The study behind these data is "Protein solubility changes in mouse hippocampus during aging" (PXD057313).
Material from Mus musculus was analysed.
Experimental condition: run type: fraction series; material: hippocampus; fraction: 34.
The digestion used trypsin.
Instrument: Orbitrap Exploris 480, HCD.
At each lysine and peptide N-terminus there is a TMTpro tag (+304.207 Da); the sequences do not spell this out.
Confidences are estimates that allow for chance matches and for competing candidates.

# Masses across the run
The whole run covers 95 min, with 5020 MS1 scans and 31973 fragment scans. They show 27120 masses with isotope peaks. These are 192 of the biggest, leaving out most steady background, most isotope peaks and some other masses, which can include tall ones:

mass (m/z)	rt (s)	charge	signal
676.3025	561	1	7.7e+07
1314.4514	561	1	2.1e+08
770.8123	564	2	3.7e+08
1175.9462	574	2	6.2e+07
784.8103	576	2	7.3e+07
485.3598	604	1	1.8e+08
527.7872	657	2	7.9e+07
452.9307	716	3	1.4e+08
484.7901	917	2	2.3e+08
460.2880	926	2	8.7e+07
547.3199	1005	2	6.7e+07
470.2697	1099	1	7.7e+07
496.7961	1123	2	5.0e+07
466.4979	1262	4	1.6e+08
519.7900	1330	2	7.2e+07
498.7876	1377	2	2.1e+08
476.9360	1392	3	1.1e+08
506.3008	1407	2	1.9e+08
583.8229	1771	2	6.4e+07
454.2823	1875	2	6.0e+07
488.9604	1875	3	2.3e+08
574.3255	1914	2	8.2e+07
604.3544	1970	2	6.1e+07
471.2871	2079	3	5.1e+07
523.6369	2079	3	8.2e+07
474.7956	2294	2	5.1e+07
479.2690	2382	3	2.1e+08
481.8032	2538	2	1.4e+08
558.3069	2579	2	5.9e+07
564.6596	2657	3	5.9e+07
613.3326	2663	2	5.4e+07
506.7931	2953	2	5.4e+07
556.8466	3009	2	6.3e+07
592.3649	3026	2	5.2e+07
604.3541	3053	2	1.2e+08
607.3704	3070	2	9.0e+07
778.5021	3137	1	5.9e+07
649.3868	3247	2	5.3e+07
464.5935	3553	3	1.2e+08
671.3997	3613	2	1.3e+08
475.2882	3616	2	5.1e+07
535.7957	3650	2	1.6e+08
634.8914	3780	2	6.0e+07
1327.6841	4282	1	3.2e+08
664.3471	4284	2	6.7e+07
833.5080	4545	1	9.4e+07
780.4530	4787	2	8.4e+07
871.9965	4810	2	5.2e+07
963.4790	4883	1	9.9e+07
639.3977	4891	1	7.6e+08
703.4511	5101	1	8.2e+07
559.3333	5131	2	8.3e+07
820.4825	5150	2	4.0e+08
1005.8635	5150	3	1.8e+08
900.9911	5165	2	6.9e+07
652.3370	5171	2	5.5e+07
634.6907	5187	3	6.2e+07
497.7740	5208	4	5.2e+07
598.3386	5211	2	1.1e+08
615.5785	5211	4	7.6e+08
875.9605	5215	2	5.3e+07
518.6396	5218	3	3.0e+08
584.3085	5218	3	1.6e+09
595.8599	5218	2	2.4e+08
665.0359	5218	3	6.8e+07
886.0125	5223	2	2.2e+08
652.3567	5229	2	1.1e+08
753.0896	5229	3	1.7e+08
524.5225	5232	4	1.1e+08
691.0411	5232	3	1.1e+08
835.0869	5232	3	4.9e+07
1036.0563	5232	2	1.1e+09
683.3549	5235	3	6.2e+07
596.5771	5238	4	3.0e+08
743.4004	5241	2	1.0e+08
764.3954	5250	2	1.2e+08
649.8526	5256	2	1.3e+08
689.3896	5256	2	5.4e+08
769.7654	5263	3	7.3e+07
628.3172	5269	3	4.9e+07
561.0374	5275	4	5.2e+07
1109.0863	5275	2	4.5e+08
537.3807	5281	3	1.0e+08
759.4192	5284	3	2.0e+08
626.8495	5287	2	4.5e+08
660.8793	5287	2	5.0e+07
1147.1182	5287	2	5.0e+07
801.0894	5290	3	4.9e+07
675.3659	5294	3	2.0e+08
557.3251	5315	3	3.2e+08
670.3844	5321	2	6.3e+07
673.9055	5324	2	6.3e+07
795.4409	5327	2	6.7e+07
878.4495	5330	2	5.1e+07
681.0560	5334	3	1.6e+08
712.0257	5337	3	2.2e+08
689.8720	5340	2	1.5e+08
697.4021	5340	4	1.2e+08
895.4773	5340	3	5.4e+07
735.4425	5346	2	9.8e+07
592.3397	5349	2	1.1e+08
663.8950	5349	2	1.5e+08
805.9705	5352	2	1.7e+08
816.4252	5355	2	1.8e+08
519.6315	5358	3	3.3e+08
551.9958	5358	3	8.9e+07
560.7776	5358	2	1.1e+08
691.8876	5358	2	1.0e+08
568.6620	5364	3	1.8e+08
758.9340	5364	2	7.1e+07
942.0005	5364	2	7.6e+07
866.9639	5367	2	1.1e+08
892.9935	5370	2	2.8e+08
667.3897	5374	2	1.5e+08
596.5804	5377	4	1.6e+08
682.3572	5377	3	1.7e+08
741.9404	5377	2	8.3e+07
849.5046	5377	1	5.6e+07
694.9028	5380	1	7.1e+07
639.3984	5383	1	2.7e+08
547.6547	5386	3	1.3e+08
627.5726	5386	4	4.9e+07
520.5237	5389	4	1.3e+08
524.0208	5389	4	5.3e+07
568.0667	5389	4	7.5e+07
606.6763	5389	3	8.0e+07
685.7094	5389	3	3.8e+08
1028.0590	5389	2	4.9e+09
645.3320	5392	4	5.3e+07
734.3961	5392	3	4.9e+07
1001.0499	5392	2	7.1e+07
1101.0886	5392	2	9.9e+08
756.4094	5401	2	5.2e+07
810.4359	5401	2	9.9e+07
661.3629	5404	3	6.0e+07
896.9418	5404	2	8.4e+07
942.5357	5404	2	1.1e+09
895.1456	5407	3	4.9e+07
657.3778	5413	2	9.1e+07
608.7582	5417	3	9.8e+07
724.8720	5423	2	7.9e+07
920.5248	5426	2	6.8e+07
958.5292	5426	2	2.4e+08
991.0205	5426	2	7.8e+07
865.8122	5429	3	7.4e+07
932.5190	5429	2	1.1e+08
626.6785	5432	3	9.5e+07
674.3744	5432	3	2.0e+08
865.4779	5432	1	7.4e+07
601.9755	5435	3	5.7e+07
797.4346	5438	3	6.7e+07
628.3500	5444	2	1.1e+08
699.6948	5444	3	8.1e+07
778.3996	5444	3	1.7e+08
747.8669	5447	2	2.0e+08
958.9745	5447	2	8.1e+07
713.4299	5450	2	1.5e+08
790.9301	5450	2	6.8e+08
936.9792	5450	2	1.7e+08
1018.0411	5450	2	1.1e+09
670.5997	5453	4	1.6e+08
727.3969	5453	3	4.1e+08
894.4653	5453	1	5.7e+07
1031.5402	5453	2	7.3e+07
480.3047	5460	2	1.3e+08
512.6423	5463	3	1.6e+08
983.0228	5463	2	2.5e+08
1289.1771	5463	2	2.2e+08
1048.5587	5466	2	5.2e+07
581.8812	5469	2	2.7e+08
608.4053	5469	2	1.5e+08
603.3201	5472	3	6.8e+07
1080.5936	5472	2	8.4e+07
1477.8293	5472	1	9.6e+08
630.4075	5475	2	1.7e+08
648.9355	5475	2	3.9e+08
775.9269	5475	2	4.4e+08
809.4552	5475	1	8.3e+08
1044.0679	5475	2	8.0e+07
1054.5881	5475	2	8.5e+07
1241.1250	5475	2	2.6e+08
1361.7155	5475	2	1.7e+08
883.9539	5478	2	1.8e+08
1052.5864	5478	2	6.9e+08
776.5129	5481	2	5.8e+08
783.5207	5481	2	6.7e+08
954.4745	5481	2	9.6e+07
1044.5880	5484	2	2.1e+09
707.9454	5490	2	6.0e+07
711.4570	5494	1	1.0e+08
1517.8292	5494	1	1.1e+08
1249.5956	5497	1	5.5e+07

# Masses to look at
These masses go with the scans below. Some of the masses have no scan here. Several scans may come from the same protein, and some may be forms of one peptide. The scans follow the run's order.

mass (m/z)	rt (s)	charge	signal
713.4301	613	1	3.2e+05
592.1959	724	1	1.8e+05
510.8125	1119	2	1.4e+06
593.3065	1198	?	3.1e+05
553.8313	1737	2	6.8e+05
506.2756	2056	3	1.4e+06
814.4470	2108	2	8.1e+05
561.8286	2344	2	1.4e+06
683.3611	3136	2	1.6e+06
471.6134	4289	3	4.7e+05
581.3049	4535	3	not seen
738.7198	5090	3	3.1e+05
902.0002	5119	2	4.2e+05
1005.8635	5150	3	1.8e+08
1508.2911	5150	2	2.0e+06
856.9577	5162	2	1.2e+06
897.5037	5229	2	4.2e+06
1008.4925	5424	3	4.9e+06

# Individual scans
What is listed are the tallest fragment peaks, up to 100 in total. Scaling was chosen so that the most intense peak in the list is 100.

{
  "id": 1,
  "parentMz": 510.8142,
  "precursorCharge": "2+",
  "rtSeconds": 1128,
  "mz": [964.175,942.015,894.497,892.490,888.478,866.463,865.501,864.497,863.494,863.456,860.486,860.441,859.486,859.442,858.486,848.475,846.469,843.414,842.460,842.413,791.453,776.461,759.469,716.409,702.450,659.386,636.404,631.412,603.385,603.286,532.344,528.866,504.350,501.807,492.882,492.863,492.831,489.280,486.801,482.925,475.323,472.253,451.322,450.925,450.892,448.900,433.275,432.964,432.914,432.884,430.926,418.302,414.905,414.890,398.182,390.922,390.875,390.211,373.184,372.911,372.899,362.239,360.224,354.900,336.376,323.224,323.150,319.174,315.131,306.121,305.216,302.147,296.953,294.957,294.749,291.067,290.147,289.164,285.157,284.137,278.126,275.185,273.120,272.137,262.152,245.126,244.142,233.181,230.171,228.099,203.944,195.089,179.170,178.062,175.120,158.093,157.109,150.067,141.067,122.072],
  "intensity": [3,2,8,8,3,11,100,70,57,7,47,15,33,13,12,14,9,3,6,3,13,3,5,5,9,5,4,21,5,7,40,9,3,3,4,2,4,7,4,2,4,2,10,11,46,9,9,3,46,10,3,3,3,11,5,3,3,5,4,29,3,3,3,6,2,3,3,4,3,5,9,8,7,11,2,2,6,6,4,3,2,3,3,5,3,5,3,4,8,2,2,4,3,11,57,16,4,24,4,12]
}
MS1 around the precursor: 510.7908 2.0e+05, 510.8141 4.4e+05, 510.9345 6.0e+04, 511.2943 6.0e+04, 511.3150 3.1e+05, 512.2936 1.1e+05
Proposed sequence: GAVVAGSR (prob. 0.99)
Annotation: y_1 +R 175.120, y_2 +S 262.152, y_3 +G 319.174, y_4 +A 390.211, y_5 +V 489.280, y_7 +AV 659.386, b_1 +G 362.239, b_2 +A 433.275, b_3 +V 532.344, b_4 +V 631.412, b_5 +A 702.450, b_6 +G 759.469, y_1-H2O 157.109, y_1-NH3 158.093, y_2-H2O 244.142, y_2-NH3 245.126, y_3-NH3 302.147, y_4-NH3 373.184, y_5-NH3 472.253, a_3 504.350, precursor-H2O(2+) 501.807, intact tag 305.216

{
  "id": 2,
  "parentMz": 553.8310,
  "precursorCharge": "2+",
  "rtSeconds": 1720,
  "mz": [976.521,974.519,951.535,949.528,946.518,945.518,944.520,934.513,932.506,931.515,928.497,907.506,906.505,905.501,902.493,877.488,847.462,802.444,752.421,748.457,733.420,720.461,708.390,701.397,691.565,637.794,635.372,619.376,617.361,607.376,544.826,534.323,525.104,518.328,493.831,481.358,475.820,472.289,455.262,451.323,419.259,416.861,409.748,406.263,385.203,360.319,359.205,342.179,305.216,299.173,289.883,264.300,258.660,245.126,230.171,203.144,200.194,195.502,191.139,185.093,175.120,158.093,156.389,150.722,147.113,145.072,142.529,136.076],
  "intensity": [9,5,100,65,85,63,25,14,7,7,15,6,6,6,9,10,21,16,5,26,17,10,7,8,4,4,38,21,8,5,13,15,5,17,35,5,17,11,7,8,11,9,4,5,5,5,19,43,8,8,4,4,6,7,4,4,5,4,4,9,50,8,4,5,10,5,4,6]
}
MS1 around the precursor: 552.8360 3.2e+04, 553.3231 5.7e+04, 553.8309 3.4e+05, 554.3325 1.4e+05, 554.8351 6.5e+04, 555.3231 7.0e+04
Proposed sequence: TQTLPSR (prob. 0.95)
Annotation: y_1 +R 175.120, y_3 +PS 359.205, y_4 +L 472.289, y_6 +QT 701.397, b_1 +T 406.263, b_2 +Q 534.323, b_3 +T 635.372, b_4 +L 748.457, y_1-NH3 158.093, y_2-NH3 245.126, y_3-NH3 342.179, y_4-NH3 455.262, b_3-H2O 617.361, a_3 607.376, a_4 720.461, precursor-H2O(2+) 544.826, intact tag 305.216

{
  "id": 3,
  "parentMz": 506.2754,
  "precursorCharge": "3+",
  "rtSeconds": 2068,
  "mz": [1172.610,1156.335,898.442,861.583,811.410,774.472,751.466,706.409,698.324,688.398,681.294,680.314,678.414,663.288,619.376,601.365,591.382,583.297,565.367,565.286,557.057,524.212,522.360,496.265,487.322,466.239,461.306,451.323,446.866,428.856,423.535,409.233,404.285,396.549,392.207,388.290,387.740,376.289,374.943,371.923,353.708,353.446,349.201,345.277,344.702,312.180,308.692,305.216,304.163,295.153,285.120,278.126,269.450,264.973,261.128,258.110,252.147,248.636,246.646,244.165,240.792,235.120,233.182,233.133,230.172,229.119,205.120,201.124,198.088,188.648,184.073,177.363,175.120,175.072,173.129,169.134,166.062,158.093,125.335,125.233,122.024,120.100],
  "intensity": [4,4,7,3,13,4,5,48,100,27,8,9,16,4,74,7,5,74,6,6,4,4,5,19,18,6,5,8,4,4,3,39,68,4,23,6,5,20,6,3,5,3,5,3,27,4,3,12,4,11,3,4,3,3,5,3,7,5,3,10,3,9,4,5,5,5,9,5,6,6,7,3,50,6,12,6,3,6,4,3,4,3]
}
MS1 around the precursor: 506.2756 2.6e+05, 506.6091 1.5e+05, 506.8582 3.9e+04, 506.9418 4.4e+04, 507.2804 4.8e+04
Proposed sequence: VTNSLDSSPHR (prob. 0.99)
Annotation: y_1 +R 175.120, y_2 +H 312.180, y_3 +P 409.233, y_3(2+) 205.120, y_4 +S 496.265, y_4(2+) 248.636, y_5 +S 583.297, y_6 +D 698.324, y_7 +L 811.410, y_8 +S 898.442, b_1 +V 404.285, b_3 +TN 619.376, b_4 +S 706.409, y_1-NH3 158.093, y_2-NH3 295.153, y_3-NH3 392.207, y_5-H2O 565.286, y_6-H2O 680.314, y_6-NH3 681.294, b_2-H2O 487.322, b_3-H2O 601.365, b_4-H2O 688.398, a_1 376.289, a_3 591.382, a_4 678.414, int(SL-CO) 173.129, int(SS) 175.072, int(SL) 201.124, int(LD) 229.119, int(PH) 235.120, intact tag 305.216

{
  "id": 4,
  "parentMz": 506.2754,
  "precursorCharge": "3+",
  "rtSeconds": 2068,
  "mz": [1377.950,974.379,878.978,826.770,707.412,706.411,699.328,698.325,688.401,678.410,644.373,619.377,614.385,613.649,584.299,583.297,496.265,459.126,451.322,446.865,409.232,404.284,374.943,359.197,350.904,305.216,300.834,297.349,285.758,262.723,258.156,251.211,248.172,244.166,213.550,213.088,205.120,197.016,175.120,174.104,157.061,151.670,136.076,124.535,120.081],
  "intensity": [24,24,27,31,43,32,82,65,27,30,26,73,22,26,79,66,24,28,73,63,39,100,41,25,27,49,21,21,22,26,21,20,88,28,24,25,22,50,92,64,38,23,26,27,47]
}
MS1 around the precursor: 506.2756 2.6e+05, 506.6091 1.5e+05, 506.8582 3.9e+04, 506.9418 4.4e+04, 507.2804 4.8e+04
Same precursor as scan 3 and at about the same time. The peaks in common include that scan's b_3, b_4, y_1, y_3, y_3(2+), y_4, y_5 and y_6.
Proposed sequence: VTNSLDSSPHR (prob. 0.99)
Annotation: y_1 +R 175.120, y_3 +PH 409.232, y_3(2+) 205.120, y_4 +S 496.265, y_5 +S 583.297, y_6 +D 698.325, b_1 +V 404.284, b_3 +TN 619.377, b_4 +S 706.411, b_4-H2O 688.401, a_4 678.410, intact tag 305.216

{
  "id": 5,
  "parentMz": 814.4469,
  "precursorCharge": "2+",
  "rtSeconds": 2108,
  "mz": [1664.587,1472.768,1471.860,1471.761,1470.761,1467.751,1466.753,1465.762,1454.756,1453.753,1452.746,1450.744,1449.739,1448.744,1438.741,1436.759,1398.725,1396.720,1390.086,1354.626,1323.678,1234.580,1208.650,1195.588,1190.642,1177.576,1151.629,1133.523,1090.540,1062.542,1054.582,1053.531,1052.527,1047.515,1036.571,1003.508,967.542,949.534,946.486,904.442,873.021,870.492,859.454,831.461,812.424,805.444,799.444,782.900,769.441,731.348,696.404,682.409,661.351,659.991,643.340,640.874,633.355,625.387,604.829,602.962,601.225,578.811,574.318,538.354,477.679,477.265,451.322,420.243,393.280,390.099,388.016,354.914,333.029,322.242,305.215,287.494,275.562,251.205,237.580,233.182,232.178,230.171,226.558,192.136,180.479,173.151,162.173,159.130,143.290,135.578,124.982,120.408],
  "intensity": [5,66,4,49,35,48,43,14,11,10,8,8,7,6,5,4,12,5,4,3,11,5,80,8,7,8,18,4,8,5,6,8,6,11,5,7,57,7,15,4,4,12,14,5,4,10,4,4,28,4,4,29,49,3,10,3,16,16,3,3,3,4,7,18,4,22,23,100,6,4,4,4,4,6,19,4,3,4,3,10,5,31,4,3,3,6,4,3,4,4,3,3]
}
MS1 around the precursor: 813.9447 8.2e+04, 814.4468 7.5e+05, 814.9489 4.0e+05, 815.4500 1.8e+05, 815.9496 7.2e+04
Proposed sequence: DGPSPTSGSSK (prob. 0.99)
Annotation: y_1 +K 451.322, y_2 +S 538.354, y_3 +S 625.387, y_4 +G 682.409, y_5 +S 769.441, y_6 +T 870.492, y_7 +P 967.542, y_8 +S 1054.582, y_9 +P 1151.629, y_10 +G 1208.650, y_10(2+) 604.829, b_1 +D 420.243, b_2 +G 477.265, b_3 +P 574.318, b_4 +S 661.351, b_6 +PT 859.454, b_7 +S 946.486, b_8 +G 1003.508, b_9 +S 1090.540, b_10 +S 1177.576, y_7-H2O 949.534, y_8-H2O 1036.571, y_10-H2O 1190.642, b_4-H2O 643.340, a_4 633.355, a_6 831.461, a_9 1062.542, precursor-H2O(2+) 805.444, intact tag 305.215

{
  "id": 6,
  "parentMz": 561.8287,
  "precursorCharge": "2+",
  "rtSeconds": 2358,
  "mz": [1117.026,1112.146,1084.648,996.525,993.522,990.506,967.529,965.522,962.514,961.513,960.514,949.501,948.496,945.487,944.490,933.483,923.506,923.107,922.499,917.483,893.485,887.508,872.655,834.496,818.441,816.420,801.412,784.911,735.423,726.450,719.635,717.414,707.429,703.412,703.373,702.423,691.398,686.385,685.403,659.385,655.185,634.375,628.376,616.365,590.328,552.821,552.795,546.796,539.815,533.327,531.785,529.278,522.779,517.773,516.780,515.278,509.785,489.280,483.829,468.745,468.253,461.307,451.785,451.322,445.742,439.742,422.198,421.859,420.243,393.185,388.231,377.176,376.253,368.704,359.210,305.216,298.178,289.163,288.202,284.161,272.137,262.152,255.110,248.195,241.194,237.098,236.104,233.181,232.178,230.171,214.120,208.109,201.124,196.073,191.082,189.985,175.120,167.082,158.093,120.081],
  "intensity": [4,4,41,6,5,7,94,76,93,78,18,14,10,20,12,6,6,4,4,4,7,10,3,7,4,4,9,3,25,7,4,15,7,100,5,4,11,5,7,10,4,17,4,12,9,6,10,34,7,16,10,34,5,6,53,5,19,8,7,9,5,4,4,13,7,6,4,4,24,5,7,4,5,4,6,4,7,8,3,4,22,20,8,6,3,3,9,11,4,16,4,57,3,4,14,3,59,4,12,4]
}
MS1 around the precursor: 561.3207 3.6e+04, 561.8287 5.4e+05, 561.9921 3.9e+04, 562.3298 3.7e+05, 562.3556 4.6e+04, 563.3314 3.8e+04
Proposed sequence: DLTTVNR (prob. 0.99)
Annotation: y_1 +R 175.120, y_2 +N 289.163, y_3 +V 388.231, y_4 +T 489.280, y_5 +T 590.328, y_6 +L 703.412, b_1 +D 420.243, b_2 +L 533.327, b_3 +T 634.375, b_4 +T 735.423, b_5 +V 834.496, y_1-NH3 158.093, y_2-NH3 272.137, y_6-H2O 685.403, y_6-NH3 686.385, b_3-H2O 616.365, b_4-H2O 717.414, a_4 707.429, precursor-H2O(2+) 552.821, intact tag 305.216

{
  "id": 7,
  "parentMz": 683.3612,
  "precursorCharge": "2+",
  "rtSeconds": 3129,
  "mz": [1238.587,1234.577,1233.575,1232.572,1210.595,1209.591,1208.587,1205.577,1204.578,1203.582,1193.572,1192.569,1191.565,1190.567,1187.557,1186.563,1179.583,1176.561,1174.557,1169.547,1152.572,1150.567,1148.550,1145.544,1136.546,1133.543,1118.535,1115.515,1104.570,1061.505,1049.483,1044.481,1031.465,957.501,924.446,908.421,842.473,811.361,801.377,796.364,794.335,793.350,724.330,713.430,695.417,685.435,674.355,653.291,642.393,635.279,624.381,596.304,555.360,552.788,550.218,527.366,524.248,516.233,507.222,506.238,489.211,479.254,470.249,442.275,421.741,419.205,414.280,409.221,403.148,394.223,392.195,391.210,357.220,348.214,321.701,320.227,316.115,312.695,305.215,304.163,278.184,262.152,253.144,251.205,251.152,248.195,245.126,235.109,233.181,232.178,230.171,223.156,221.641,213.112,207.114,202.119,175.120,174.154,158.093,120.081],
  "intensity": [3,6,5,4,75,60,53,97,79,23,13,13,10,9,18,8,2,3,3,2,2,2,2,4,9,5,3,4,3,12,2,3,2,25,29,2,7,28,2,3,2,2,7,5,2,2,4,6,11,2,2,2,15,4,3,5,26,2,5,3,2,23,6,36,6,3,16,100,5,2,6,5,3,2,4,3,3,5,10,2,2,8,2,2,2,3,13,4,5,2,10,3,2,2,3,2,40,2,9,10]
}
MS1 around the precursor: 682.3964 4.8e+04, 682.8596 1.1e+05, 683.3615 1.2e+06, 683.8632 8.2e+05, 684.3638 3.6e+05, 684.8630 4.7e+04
Proposed sequence: HLSAEDFSR (prob. 0.99)
Annotation: y_1 +R 175.120, y_2 +S 262.152, y_3 +F 409.221, y_4 +D 524.248, y_5 +E 653.291, y_6 +A 724.330, y_7 +S 811.361, y_8 +L 924.446, b_1 +H 442.275, b_2 +L 555.360, b_3 +S 642.393, b_4 +A 713.430, b_4(2+) 357.220, b_5 +E 842.473, b_5(2+) 421.741, b_6 +D 957.501, b_6(2+) 479.254, b_7 +F 1104.570, b_7(2+) 552.788, b_8(2+) +S 596.304, y_1-NH3 158.093, y_2-NH3 245.126, y_3-H2O 391.210, y_3-NH3 392.195, y_4-H2O 506.238, y_4-NH3 507.222, y_5-H2O 635.279, y_7-H2O 793.350, y_7-NH3 794.335, b_3-H2O 624.381, b_4-H2O 695.417, b_4-H2O(2+) 348.214, b_6-H2O(2+) 470.249, a_1 414.280, a_2 527.366, a_4 685.435, precursor-H2O(2+) 674.355, int(FS-CO) 207.114, int(FS) 235.109, int(AED) 316.115, int(SAED) 403.148, imm. F 120.081, intact tag 305.215

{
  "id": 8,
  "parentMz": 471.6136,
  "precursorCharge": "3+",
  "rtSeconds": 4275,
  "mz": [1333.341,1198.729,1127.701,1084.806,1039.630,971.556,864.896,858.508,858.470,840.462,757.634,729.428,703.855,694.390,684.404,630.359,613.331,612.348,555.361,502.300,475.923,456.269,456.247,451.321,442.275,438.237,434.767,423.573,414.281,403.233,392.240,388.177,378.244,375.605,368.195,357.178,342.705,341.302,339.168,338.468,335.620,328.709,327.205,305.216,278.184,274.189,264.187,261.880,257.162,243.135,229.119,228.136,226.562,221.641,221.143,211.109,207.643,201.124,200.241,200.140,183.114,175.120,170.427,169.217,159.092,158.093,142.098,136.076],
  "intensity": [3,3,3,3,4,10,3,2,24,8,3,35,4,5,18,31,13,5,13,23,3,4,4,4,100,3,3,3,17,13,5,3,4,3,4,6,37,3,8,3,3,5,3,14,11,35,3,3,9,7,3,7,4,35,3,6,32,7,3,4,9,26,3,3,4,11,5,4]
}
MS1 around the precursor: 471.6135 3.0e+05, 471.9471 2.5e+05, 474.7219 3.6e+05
Proposed sequence: HLEVQVEVR (prob. 0.99)
Annotation: y_1 +R 175.120, y_2 +V 274.189, y_3 +E 403.233, y_4 +V 502.300, y_5 +Q 630.359, y_6 +V 729.428, y_7 +E 858.470, y_8 +L 971.556, b_1 +H 442.275, b_1(2+) 221.641, b_2 +L 555.361, b_2(2+) 278.184, b_3 +E 684.404, b_3(2+) 342.705, b_4(2+) +V 392.240, b_5(2+) +Q 456.269, y_1-NH3 158.093, y_2-NH3 257.162, y_5-H2O 612.348, y_5-NH3 613.331, y_7-H2O 840.462, a_1 414.281, int(VQ-CO) 200.140, int(EV-CO) 201.124, int(EV-H2O) 211.109, int(VQ) 228.136, int(EV) 229.119, int(LE) 243.135, int(VQV) 327.205, int(EVQ-H2O) 339.168, int(EVQ) 357.178, int(EVQV) 456.247, intact tag 305.216

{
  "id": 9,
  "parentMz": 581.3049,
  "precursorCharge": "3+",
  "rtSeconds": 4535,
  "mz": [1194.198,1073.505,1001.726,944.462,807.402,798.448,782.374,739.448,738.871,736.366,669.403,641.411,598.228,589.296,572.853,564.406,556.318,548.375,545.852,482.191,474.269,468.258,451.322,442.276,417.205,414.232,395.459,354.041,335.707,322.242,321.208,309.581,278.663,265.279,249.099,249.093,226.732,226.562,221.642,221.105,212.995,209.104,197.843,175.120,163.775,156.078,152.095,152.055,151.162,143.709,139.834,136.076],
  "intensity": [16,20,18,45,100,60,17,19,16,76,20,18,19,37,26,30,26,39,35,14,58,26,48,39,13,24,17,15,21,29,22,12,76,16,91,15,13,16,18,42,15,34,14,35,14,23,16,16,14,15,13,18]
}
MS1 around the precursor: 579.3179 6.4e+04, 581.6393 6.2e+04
Proposed sequence: HNLEHAFDVAER (prob. 0.99)
Annotation: y_1 +R 175.120, y_4 +VAE 474.269, y_5 +D 589.296, y_6 +F 736.366, y_7 +A 807.402, y_8 +H 944.462, y_9 +E 1073.505, b_1 +H 442.276, b_1(2+) 221.642, b_2 +N 556.318, b_2(2+) 278.663, b_3 +L 669.403, b_4 +E 798.448, b_5(2+) +H 468.258, a_3 641.411, int(HA) 209.104

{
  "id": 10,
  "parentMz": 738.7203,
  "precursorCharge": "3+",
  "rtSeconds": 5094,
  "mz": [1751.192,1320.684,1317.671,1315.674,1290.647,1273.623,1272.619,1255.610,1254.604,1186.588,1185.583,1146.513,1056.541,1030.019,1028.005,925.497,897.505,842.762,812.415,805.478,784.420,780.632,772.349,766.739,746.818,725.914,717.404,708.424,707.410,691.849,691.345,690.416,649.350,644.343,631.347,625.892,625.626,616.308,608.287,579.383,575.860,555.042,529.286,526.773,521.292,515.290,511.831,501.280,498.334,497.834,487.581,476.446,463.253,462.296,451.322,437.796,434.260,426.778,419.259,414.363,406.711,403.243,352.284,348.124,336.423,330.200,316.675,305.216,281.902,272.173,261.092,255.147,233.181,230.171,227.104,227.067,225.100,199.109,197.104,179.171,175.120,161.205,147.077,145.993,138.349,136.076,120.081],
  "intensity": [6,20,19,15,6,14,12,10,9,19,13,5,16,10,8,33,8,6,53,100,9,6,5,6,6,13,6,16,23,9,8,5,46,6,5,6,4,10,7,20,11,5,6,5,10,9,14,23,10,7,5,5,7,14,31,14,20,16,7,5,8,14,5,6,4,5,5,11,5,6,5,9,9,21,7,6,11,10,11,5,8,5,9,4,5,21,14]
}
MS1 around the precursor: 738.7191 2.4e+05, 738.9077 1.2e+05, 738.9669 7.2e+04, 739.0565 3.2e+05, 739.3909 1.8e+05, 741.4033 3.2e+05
Proposed sequence: ESQYLMESHPEQK (prob. 0.99)
Annotation: y_1 +K 451.322, y_2 +Q 579.383, y_3 +E 708.424, y_4 +P 805.478, y_4(2+) 403.243, y_6(2+) +SH 515.290, b_1 +E 434.260, b_2 +S 521.292, b_3 +Q 649.350, b_4 +Y 812.415, b_5 +L 925.497, b_6 +M 1056.541, b_7 +E 1185.583, b_8 +S 1272.619, y_3-H2O 690.416, b_3-H2O 631.347, b_8-H2O 1254.604, a_4 784.420, a_5 897.505, int(SH-CO) 197.104, int(PE-CO) 199.109, int(SH) 225.100, int(PE) 227.104, int(ME) 261.092, int(MES) 348.124, imm. Y 136.076, intact tag 305.216, b_7 iso1 1186.588, b_8-H2O iso1 1255.610, b_8 iso1 1273.623

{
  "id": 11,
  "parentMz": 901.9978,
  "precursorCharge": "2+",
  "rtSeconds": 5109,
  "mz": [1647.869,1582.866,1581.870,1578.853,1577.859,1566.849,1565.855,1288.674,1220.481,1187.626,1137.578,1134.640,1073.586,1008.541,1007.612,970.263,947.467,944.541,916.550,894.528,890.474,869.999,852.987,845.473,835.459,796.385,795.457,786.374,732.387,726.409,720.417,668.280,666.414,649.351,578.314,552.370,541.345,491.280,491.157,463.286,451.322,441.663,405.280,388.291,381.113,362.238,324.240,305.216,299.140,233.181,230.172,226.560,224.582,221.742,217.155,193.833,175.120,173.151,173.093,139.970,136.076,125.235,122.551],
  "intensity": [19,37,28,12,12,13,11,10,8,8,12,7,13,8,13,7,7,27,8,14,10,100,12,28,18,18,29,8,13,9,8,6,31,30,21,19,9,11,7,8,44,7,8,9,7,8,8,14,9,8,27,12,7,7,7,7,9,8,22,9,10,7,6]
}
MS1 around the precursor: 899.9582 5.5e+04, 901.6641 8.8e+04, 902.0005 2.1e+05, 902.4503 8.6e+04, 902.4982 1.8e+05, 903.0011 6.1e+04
Proposed sequence: GESAM[Oxidation]LVENTK (prob. 0.99)
Annotation: y_1 +K 451.322, y_2 +T 552.370, y_3 +N 666.414, y_4 +E 795.457, y_5 +V 894.528, y_6 +L 1007.612, b_1 +G 362.238, b_2 +E 491.280, b_3 +S 578.314, b_4 +A 649.351, b_5 +M[Oxidation] 796.385, b_7 +LV 1008.541, b_8 +E 1137.578, b_5-CH4SO 732.387, b_6-CH4SO 845.473, b_7-CH4SO 944.541, b_8-CH4SO 1073.586, b_9-CH4SO 1187.626, b_10-CH4SO 1288.674, a_2 463.286, precursor-CH4SO(2+) 869.999, intact tag 305.216

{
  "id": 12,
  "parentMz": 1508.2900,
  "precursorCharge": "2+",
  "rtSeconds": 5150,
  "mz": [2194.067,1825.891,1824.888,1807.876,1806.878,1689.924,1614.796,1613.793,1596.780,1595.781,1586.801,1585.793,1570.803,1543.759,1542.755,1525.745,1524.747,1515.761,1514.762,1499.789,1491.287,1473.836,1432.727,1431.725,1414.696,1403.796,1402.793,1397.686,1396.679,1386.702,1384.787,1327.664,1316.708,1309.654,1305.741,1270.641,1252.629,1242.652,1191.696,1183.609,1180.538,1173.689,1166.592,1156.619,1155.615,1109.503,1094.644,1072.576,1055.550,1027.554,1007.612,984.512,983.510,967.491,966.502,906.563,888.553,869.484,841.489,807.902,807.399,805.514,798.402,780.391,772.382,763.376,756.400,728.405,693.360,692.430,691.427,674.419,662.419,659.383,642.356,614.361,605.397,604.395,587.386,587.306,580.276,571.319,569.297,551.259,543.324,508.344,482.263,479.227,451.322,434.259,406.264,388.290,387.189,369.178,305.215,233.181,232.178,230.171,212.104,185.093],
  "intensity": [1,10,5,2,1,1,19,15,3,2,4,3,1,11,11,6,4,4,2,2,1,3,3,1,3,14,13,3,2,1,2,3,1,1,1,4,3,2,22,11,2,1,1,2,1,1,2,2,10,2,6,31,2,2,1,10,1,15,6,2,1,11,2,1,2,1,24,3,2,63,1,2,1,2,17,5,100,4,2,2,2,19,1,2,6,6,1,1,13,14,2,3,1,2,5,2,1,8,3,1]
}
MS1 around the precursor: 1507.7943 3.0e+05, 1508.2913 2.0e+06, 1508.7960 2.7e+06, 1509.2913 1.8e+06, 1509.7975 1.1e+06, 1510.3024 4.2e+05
Proposed sequence: EHANIDAQSGSQAPNPSTTISPGK (prob. 0.99)
Annotation: y_1 +K 451.322, y_2 +G 508.344, y_3 +P 605.397, y_4 +S 692.430, y_5 +I 805.514, y_6 +T 906.563, y_7 +T 1007.612, y_8 +S 1094.644, y_9 +P 1191.696, y_10 +N 1305.741, y_11 +P 1402.793, y_12 +A 1473.836, b_1 +E 434.259, b_2 +H 571.319, b_3 +A 642.356, b_4 +N 756.400, b_5 +I 869.484, b_6 +D 984.512, b_7 +A 1055.550, b_8 +Q 1183.609, b_9 +S 1270.641, b_10 +G 1327.664, b_11 +S 1414.696, b_12 +Q 1542.755, b_13 +A 1613.793, b_13(2+) 807.399, b_15 +PN 1824.888, y_3-H2O 587.386, y_4-H2O 674.419, y_6-H2O 888.553, y_9-H2O 1173.689, y_11-H2O 1384.787, b_6-H2O 966.502, b_6-NH3 967.491, b_8-NH3 1166.592, b_9-H2O 1252.629, b_10-H2O 1309.654, b_11-H2O 1396.679, b_12-H2O 1524.747, b_13-H2O 1595.781, b_13-H2O(2+) 798.402, b_15-H2O 1806.878, b_15-NH3 1807.876, a_1 406.264, a_2 543.324, a_3 614.361, a_4 728.405, a_5 841.489, a_7 1027.554, a_8 1155.615, a_9 1242.652, a_11 1386.702, a_12 1514.762, a_13 1585.793, precursor-NH3(2+) 1499.789, int(PS) 185.093, int(PN) 212.104, int(PSTT) 387.189, int(PSTTIS) 587.306, intact tag 305.215, b_13(2+) iso1 807.902, a_8 iso1 1156.619, b_11-H2O iso1 1397.686, y_11 iso1 1403.796, b_12-H2O iso1 1525.745, b_12 iso1 1543.759, a_13 iso1 1586.801, b_13-H2O iso1 1596.780, b_13 iso1 1614.796, b_15 iso1 1825.891

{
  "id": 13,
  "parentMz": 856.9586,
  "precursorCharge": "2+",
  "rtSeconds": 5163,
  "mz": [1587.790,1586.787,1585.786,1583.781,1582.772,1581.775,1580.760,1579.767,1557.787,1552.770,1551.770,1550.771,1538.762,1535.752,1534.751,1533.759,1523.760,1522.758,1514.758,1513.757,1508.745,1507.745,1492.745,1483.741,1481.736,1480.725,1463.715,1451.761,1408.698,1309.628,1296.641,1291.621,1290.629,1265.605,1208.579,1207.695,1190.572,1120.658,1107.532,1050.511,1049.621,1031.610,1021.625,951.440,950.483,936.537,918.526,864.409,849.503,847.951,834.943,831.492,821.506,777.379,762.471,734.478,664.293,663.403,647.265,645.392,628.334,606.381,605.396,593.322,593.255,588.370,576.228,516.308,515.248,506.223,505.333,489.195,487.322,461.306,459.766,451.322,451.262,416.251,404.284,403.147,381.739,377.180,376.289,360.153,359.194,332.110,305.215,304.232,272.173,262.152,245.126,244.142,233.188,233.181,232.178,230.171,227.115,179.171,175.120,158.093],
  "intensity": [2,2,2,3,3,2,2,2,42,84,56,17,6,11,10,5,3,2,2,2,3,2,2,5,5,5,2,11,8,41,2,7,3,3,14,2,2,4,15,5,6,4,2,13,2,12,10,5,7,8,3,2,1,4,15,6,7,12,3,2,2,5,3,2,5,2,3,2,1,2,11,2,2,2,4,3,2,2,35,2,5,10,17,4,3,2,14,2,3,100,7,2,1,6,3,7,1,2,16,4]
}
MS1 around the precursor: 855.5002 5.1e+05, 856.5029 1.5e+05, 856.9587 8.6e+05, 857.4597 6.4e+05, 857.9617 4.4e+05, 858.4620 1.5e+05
Proposed sequence: VTTGVSSIASEDSR (prob. 0.99)
Annotation: y_1 +R 175.120, y_2 +S 262.152, y_3 +D 377.180, y_4 +E 506.223, y_5 +S 593.255, y_6 +A 664.293, y_7 +I 777.379, y_8 +S 864.409, y_9 +S 951.440, y_10 +V 1050.511, y_11 +G 1107.532, y_12 +T 1208.579, y_13 +T 1309.628, b_1 +V 404.284, b_2 +T 505.333, b_3 +T 606.381, b_4 +G 663.403, b_5 +V 762.471, b_6 +S 849.503, b_7 +S 936.537, b_8 +I 1049.621, b_9 +A 1120.658, b_10 +S 1207.695, b_12 +ED 1451.761, y_1-NH3 158.093, y_2-H2O 244.142, y_2-NH3 245.126, y_3-NH3 360.153, y_4-NH3 489.195, y_5-NH3 576.228, y_6-NH3 647.265, y_12-H2O 1190.572, y_13-H2O 1291.621, b_2-H2O 487.322, b_3-H2O 588.370, b_4-H2O 645.392, b_6-H2O 831.492, b_7-H2O 918.526, b_8-H2O 1031.610, a_1 376.289, a_5 734.478, a_6 821.506, a_8 1021.625, precursor-H2O(2+) 847.951, int(SED) 332.110, int(TTGV) 359.194, int(ASED) 403.147, intact tag 305.215

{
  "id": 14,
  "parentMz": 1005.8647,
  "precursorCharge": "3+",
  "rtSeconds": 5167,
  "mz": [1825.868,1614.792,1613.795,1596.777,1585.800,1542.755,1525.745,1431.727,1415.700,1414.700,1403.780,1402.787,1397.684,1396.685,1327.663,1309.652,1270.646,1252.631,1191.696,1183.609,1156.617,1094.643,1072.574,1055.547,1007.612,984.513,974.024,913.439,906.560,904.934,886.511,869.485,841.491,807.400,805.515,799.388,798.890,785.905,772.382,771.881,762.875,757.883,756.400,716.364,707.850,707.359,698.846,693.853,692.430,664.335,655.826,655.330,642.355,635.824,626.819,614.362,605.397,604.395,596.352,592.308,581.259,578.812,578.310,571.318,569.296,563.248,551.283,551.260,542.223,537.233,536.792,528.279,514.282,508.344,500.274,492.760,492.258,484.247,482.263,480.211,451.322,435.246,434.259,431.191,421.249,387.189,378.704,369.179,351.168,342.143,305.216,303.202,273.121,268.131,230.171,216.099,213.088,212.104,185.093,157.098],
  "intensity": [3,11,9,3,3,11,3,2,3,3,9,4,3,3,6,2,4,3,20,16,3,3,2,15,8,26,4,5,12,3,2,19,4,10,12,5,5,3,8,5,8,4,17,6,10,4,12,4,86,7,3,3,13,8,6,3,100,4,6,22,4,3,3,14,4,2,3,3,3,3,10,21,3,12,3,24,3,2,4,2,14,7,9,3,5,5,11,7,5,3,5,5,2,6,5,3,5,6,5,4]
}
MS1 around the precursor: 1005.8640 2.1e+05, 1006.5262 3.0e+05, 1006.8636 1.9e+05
Same neutral mass as scan 12, in a different charge state and at about the same time. Recurring here: that scan's y_3, y_4, y_5, y_6, y_7, y_8, y_9 and y_11.
Proposed sequence: EHANIDAQSGSQAPNPSTTISPGK (prob. 0.99)
Annotation: y_1 +K 451.322, y_2 +G 508.344, y_3 +P 605.397, y_3(2+) 303.202, y_4 +S 692.430, y_5 +I 805.515, y_6 +T 906.560, y_7 +T 1007.612, y_8 +S 1094.643, y_9 +P 1191.696, y_9(2+) 596.352, y_11 +PN 1402.787, b_1 +E 434.259, b_2 +H 571.318, b_3 +A 642.355, b_4 +N 756.400, b_4(2+) 378.704, b_5 +I 869.485, b_5(2+) 435.246, b_6 +D 984.513, b_6(2+) 492.760, b_7 +A 1055.547, b_7(2+) 528.279, b_8 +Q 1183.609, b_8(2+) 592.308, b_9 +S 1270.646, b_9(2+) 635.824, b_10 +G 1327.663, b_10(2+) 664.335, b_11 +S 1414.700, b_11(2+) 707.850, b_12 +Q 1542.755, b_12(2+) 771.881, b_13 +A 1613.795, b_13(2+) 807.400, b_6-NH3(2+) 484.247, b_9-H2O 1252.631, b_9-H2O(2+) 626.819, b_10-H2O 1309.652, b_10-H2O(2+) 655.330, b_10-NH3(2+) 655.826, b_11-H2O 1396.685, b_11-H2O(2+) 698.846, b_12-H2O(2+) 762.875, b_13-NH3 1596.777, b_13-NH3(2+) 798.890, a_3 614.362, a_5 841.491, a_13 1585.800, int(PS-CO) 157.098, int(PS) 185.093, int(PN) 212.104, int(QS) 216.099, int(QSG) 273.121, int(PSTT) 387.189, int(PSTTI) 500.274, intact tag 305.216, b_12(2+) iso1 772.382, b_13-NH3(2+) iso1 799.388, b_11-H2O iso1 1397.684, b_11 iso1 1415.700, b_13 iso1 1614.792

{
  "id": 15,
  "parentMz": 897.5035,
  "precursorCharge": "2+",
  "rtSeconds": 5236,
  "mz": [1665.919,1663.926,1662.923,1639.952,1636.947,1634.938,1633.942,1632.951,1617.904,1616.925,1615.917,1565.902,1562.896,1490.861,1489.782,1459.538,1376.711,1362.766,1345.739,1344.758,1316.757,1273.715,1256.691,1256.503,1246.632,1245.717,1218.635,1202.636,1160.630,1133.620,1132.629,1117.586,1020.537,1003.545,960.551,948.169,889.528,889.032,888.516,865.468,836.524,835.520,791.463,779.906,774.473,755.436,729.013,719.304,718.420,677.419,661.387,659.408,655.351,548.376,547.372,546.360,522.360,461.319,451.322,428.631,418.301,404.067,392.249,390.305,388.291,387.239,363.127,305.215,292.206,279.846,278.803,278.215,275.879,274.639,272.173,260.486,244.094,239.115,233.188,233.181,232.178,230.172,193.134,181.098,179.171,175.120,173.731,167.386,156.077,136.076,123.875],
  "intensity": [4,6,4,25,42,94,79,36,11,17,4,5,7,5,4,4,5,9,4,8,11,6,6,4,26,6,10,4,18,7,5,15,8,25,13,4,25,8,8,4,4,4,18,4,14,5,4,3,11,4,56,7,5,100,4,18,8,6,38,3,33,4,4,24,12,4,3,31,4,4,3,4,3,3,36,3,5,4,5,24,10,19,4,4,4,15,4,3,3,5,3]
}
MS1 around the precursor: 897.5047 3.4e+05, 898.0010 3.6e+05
Proposed sequence: IQDINDNEPK (prob. 0.99)
Annotation: y_1 +K 451.322, y_2 +P 548.376, y_3 +E 677.419, y_4 +N 791.463, y_6 +ND 1020.537, y_7 +I 1133.620, y_9 +QD 1376.711, b_1 +I 418.301, b_2 +Q 546.360, b_3 +D 661.387, b_4 +I 774.473, b_5 +N 888.516, b_6 +D 1003.545, b_7 +N 1117.586, b_8 +E 1246.632, y_3-H2O 659.408, a_1 390.305, a_8 1218.635, intact tag 305.215

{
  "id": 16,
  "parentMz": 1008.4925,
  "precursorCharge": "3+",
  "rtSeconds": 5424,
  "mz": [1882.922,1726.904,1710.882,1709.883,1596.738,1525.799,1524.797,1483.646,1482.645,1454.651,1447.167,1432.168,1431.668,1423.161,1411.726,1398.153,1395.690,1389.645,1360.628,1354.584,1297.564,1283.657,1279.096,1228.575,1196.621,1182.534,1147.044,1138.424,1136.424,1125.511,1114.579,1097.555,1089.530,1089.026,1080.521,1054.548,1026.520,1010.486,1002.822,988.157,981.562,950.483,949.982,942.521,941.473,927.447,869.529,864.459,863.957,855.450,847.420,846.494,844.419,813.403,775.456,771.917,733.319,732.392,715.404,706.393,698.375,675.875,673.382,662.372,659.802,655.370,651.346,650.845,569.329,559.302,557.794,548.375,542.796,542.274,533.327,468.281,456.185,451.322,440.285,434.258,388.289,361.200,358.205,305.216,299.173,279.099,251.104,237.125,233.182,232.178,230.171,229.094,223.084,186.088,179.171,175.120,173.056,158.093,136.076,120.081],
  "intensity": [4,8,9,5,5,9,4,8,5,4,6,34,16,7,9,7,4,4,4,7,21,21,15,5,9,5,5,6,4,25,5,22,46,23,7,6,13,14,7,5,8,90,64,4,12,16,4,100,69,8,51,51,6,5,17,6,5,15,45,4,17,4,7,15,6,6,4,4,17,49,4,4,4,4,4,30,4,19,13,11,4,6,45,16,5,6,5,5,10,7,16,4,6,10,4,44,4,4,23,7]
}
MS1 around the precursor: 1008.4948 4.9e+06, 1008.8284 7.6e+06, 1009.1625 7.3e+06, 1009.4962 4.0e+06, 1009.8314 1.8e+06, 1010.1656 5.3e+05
Proposed sequence: YTYDYDGDGQLQSVAVNDRPTWR (prob. 0.99)
Annotation: y_1 +R 175.120, y_2 +W 361.200, y_4 +PT 559.302, y_5 +R 715.404, y_5(2+) 358.205, y_9 1114.579, y_9(2+) 557.794, y_11(2+) +SV 650.845, y_15 1726.904, y_15(2+) 863.957, y_17(2+) +GD 949.982, y_19(2+) +YD 1089.026, b_1 +Y 468.281, b_2 +T 569.329, b_3 +Y 732.392, b_4 +D 847.420, b_5 +Y 1010.486, b_6 +D 1125.511, b_7 +G 1182.534, b_8 +D 1297.564, b_9 +G 1354.584, b_10 +Q 1482.645, y_1-NH3 158.093, y_4-NH3 542.274, y_5-NH3 698.375, y_6-NH3 813.403, y_7-NH3 927.447, y_8-NH3 1026.520, y_9-NH3 1097.555, y_10-NH3 1196.621, y_11-NH3 1283.657, y_12-NH3 1411.726, y_13-NH3 1524.797, y_15-NH3 1709.883, y_15-NH3(2+) 855.450, y_17-NH3(2+) 941.473, y_19-NH3(2+) 1080.521, a_1 440.285, a_10 1454.651, precursor-NH3(3+) 1002.822, int(DG) 173.056, int(GQ) 186.088, int(YD-CO) 251.104, int(YD) 279.099, int(GQL) 299.173, imm. Y 136.076, intact tag 305.216, y_11(2+) iso1 651.346, y_15(2+) iso1 864.459, y_17(2+) iso1 950.483, y_19(2+) iso1 1089.530, b_10 iso1 1483.646, y_15-NH3 iso1 1710.882

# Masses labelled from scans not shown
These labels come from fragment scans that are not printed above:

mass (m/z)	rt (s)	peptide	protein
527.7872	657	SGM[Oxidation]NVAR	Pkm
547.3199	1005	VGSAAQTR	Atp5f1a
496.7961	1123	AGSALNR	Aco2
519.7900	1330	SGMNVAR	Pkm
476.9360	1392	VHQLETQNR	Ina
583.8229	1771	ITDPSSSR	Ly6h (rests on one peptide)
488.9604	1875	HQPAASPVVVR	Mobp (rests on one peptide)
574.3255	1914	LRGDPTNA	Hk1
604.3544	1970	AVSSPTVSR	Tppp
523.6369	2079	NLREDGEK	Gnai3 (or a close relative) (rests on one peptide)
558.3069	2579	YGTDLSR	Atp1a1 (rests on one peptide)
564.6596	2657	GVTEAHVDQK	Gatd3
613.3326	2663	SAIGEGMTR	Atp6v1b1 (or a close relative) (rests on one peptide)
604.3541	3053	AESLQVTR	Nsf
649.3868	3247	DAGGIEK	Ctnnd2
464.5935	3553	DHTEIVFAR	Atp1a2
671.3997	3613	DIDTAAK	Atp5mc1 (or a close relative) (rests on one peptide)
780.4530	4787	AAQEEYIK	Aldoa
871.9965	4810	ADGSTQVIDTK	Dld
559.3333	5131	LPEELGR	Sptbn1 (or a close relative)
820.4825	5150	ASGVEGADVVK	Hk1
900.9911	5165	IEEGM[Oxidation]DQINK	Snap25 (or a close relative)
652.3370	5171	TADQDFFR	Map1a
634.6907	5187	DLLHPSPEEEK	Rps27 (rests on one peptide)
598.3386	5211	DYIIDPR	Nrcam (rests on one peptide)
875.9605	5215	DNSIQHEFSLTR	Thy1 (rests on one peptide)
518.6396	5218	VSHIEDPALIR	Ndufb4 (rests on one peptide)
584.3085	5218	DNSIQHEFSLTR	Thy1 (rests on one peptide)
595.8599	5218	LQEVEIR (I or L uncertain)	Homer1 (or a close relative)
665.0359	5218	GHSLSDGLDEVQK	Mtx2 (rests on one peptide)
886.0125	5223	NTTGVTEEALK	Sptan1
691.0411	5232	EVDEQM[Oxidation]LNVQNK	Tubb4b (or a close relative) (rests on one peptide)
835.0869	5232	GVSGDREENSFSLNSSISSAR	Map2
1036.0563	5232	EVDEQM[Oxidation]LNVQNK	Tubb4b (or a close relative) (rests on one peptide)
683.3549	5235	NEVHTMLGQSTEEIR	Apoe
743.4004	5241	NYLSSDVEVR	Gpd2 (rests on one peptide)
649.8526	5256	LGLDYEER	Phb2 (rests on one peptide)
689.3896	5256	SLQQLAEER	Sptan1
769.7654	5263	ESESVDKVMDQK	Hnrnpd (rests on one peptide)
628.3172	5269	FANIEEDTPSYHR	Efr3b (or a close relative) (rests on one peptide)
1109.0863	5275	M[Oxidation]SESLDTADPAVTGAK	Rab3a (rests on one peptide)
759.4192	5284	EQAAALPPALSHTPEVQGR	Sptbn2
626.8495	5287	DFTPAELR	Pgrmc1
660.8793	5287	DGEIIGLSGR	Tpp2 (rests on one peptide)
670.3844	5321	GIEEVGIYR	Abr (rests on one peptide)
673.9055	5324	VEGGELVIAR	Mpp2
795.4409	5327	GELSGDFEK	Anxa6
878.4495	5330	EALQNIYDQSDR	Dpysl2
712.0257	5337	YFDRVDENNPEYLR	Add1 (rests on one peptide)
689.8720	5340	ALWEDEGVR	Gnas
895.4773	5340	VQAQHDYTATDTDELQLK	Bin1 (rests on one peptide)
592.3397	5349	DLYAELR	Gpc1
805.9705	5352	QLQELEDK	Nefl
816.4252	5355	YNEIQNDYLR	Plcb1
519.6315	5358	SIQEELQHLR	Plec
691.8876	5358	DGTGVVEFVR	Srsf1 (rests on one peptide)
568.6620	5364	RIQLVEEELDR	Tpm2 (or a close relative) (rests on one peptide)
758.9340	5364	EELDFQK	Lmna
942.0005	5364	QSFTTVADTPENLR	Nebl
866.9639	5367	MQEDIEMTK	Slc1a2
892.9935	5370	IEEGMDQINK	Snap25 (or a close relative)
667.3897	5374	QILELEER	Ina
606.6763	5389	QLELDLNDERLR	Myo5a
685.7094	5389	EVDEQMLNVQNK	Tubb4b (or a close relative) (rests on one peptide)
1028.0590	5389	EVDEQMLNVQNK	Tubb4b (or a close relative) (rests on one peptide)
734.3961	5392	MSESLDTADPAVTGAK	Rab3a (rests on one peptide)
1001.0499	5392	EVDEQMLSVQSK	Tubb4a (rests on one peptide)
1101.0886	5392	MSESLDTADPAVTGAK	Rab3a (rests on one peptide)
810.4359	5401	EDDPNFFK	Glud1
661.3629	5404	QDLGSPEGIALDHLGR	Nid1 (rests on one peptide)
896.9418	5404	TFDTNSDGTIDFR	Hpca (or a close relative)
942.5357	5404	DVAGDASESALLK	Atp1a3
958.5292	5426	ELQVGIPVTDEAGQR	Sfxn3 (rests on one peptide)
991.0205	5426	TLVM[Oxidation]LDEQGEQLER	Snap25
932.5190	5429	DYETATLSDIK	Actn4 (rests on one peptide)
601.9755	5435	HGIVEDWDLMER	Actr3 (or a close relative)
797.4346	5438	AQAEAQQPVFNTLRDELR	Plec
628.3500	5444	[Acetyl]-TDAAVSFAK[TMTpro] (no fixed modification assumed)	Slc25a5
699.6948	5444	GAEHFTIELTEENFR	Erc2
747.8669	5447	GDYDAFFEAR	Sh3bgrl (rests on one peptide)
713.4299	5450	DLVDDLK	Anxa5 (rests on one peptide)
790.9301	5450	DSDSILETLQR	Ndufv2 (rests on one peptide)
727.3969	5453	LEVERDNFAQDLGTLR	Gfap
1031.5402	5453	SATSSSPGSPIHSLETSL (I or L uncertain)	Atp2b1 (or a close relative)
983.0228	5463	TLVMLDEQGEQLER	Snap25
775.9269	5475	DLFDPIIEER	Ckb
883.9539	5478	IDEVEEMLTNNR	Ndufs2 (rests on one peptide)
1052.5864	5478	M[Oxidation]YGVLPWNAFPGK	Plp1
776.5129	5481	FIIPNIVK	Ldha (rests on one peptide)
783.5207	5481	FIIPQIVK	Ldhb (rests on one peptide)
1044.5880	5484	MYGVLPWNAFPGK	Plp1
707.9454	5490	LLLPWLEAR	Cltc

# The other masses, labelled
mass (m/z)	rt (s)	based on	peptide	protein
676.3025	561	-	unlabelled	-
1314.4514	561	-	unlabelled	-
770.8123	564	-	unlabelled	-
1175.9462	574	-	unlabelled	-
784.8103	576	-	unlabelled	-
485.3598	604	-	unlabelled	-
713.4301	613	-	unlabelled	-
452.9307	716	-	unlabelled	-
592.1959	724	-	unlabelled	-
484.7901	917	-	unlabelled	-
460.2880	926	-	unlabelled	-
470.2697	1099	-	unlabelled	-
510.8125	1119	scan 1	GAVVAGSR	Sars1
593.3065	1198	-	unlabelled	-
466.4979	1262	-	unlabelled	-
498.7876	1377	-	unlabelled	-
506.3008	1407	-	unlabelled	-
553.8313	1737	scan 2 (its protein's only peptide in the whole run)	TQTLPSR	Brsk1 (rests on one peptide)
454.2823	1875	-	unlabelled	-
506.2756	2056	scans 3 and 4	VTNSLDSSPHR	Ryr2
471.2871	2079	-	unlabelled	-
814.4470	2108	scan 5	DGPSPTSGSSK	Ryr2
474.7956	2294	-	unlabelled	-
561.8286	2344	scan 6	DLTTVNR	Sptb
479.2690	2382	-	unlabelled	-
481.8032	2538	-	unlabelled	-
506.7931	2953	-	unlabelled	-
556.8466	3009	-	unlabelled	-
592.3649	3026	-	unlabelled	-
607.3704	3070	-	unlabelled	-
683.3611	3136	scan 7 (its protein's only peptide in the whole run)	HLSAEDFSR	Dmtn (rests on one peptide)
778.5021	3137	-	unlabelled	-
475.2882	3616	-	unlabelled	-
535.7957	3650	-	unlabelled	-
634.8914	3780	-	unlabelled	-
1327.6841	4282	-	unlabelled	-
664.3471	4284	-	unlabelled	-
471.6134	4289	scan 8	HLEVQVEVR	Epb41l2
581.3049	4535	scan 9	HNLEHAFDVAER	Sptb
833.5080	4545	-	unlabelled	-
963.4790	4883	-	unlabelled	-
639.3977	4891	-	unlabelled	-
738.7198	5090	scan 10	ESQYLMESHPEQK	Sptb
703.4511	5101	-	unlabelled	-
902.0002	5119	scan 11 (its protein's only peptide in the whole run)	GESAM[Oxidation]LVENTK	Rtn4 (rests on one peptide)
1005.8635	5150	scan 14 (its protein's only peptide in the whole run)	EHANIDAQSGSQAPNPSTTISPGK	Sirt2 (rests on one peptide)
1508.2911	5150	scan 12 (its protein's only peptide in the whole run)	EHANIDAQSGSQAPNPSTTISPGK	Sirt2 (rests on one peptide)
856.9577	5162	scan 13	VTTGVSSIASEDSR	Tenm2
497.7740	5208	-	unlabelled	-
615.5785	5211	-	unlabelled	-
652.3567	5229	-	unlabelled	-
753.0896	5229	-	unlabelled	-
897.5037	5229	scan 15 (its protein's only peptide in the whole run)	IQDINDNEPK	Cdh20 (or a close relative) (rests on one peptide)
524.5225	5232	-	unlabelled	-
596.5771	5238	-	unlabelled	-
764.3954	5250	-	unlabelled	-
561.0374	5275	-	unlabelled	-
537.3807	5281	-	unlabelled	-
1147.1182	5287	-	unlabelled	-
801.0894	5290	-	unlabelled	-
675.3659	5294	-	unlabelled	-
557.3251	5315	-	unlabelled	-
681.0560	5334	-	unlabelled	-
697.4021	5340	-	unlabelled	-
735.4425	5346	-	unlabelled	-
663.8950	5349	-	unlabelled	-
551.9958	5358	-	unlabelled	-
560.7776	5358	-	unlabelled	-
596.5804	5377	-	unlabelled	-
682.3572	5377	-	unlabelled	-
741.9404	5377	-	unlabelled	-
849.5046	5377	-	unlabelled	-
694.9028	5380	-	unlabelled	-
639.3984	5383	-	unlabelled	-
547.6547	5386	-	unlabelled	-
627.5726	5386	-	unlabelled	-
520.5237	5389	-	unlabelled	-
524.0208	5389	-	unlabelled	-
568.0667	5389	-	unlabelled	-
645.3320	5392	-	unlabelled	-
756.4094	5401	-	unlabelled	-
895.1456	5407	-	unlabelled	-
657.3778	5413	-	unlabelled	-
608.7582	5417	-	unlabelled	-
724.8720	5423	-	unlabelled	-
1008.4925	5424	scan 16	YTYDYDGDGQLQSVAVNDRPTWR	Tenm2
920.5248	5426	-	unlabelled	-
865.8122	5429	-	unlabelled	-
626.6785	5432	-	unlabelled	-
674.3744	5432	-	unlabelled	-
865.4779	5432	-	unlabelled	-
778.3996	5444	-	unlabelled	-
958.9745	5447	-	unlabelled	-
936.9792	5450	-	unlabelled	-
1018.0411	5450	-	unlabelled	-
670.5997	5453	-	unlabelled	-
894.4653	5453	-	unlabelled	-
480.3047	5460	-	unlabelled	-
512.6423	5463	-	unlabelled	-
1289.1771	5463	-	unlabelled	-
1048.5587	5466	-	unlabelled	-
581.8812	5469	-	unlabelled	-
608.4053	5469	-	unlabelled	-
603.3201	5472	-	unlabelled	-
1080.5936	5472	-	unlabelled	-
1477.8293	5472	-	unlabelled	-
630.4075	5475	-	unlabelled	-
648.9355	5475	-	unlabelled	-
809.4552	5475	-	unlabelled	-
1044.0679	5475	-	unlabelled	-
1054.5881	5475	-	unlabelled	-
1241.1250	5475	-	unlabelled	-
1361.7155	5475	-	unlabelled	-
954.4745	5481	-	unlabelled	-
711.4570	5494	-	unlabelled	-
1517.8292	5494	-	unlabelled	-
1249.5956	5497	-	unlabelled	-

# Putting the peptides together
- Scans 3, 4 and 5: 2 peptides of Ryanodine receptor 2 (Ryr2, E9Q401). These scans cover residues 2359-2369 and 4542-4552 of its 4966 residues.
- Scans 6, 9 and 10: 3 peptides of Spectrin beta chain, erythrocytic (Sptb, P15508). These scans cover residues 232-243, 1009-1021 and 1402-1408 of its 2128 residues.
- Scans 13 and 16: 2 peptides of Teneurin-2 (Tenm2, Q9WTS5). These scans cover residues 2191-2213 and 2571-2584 of its 2764 residues.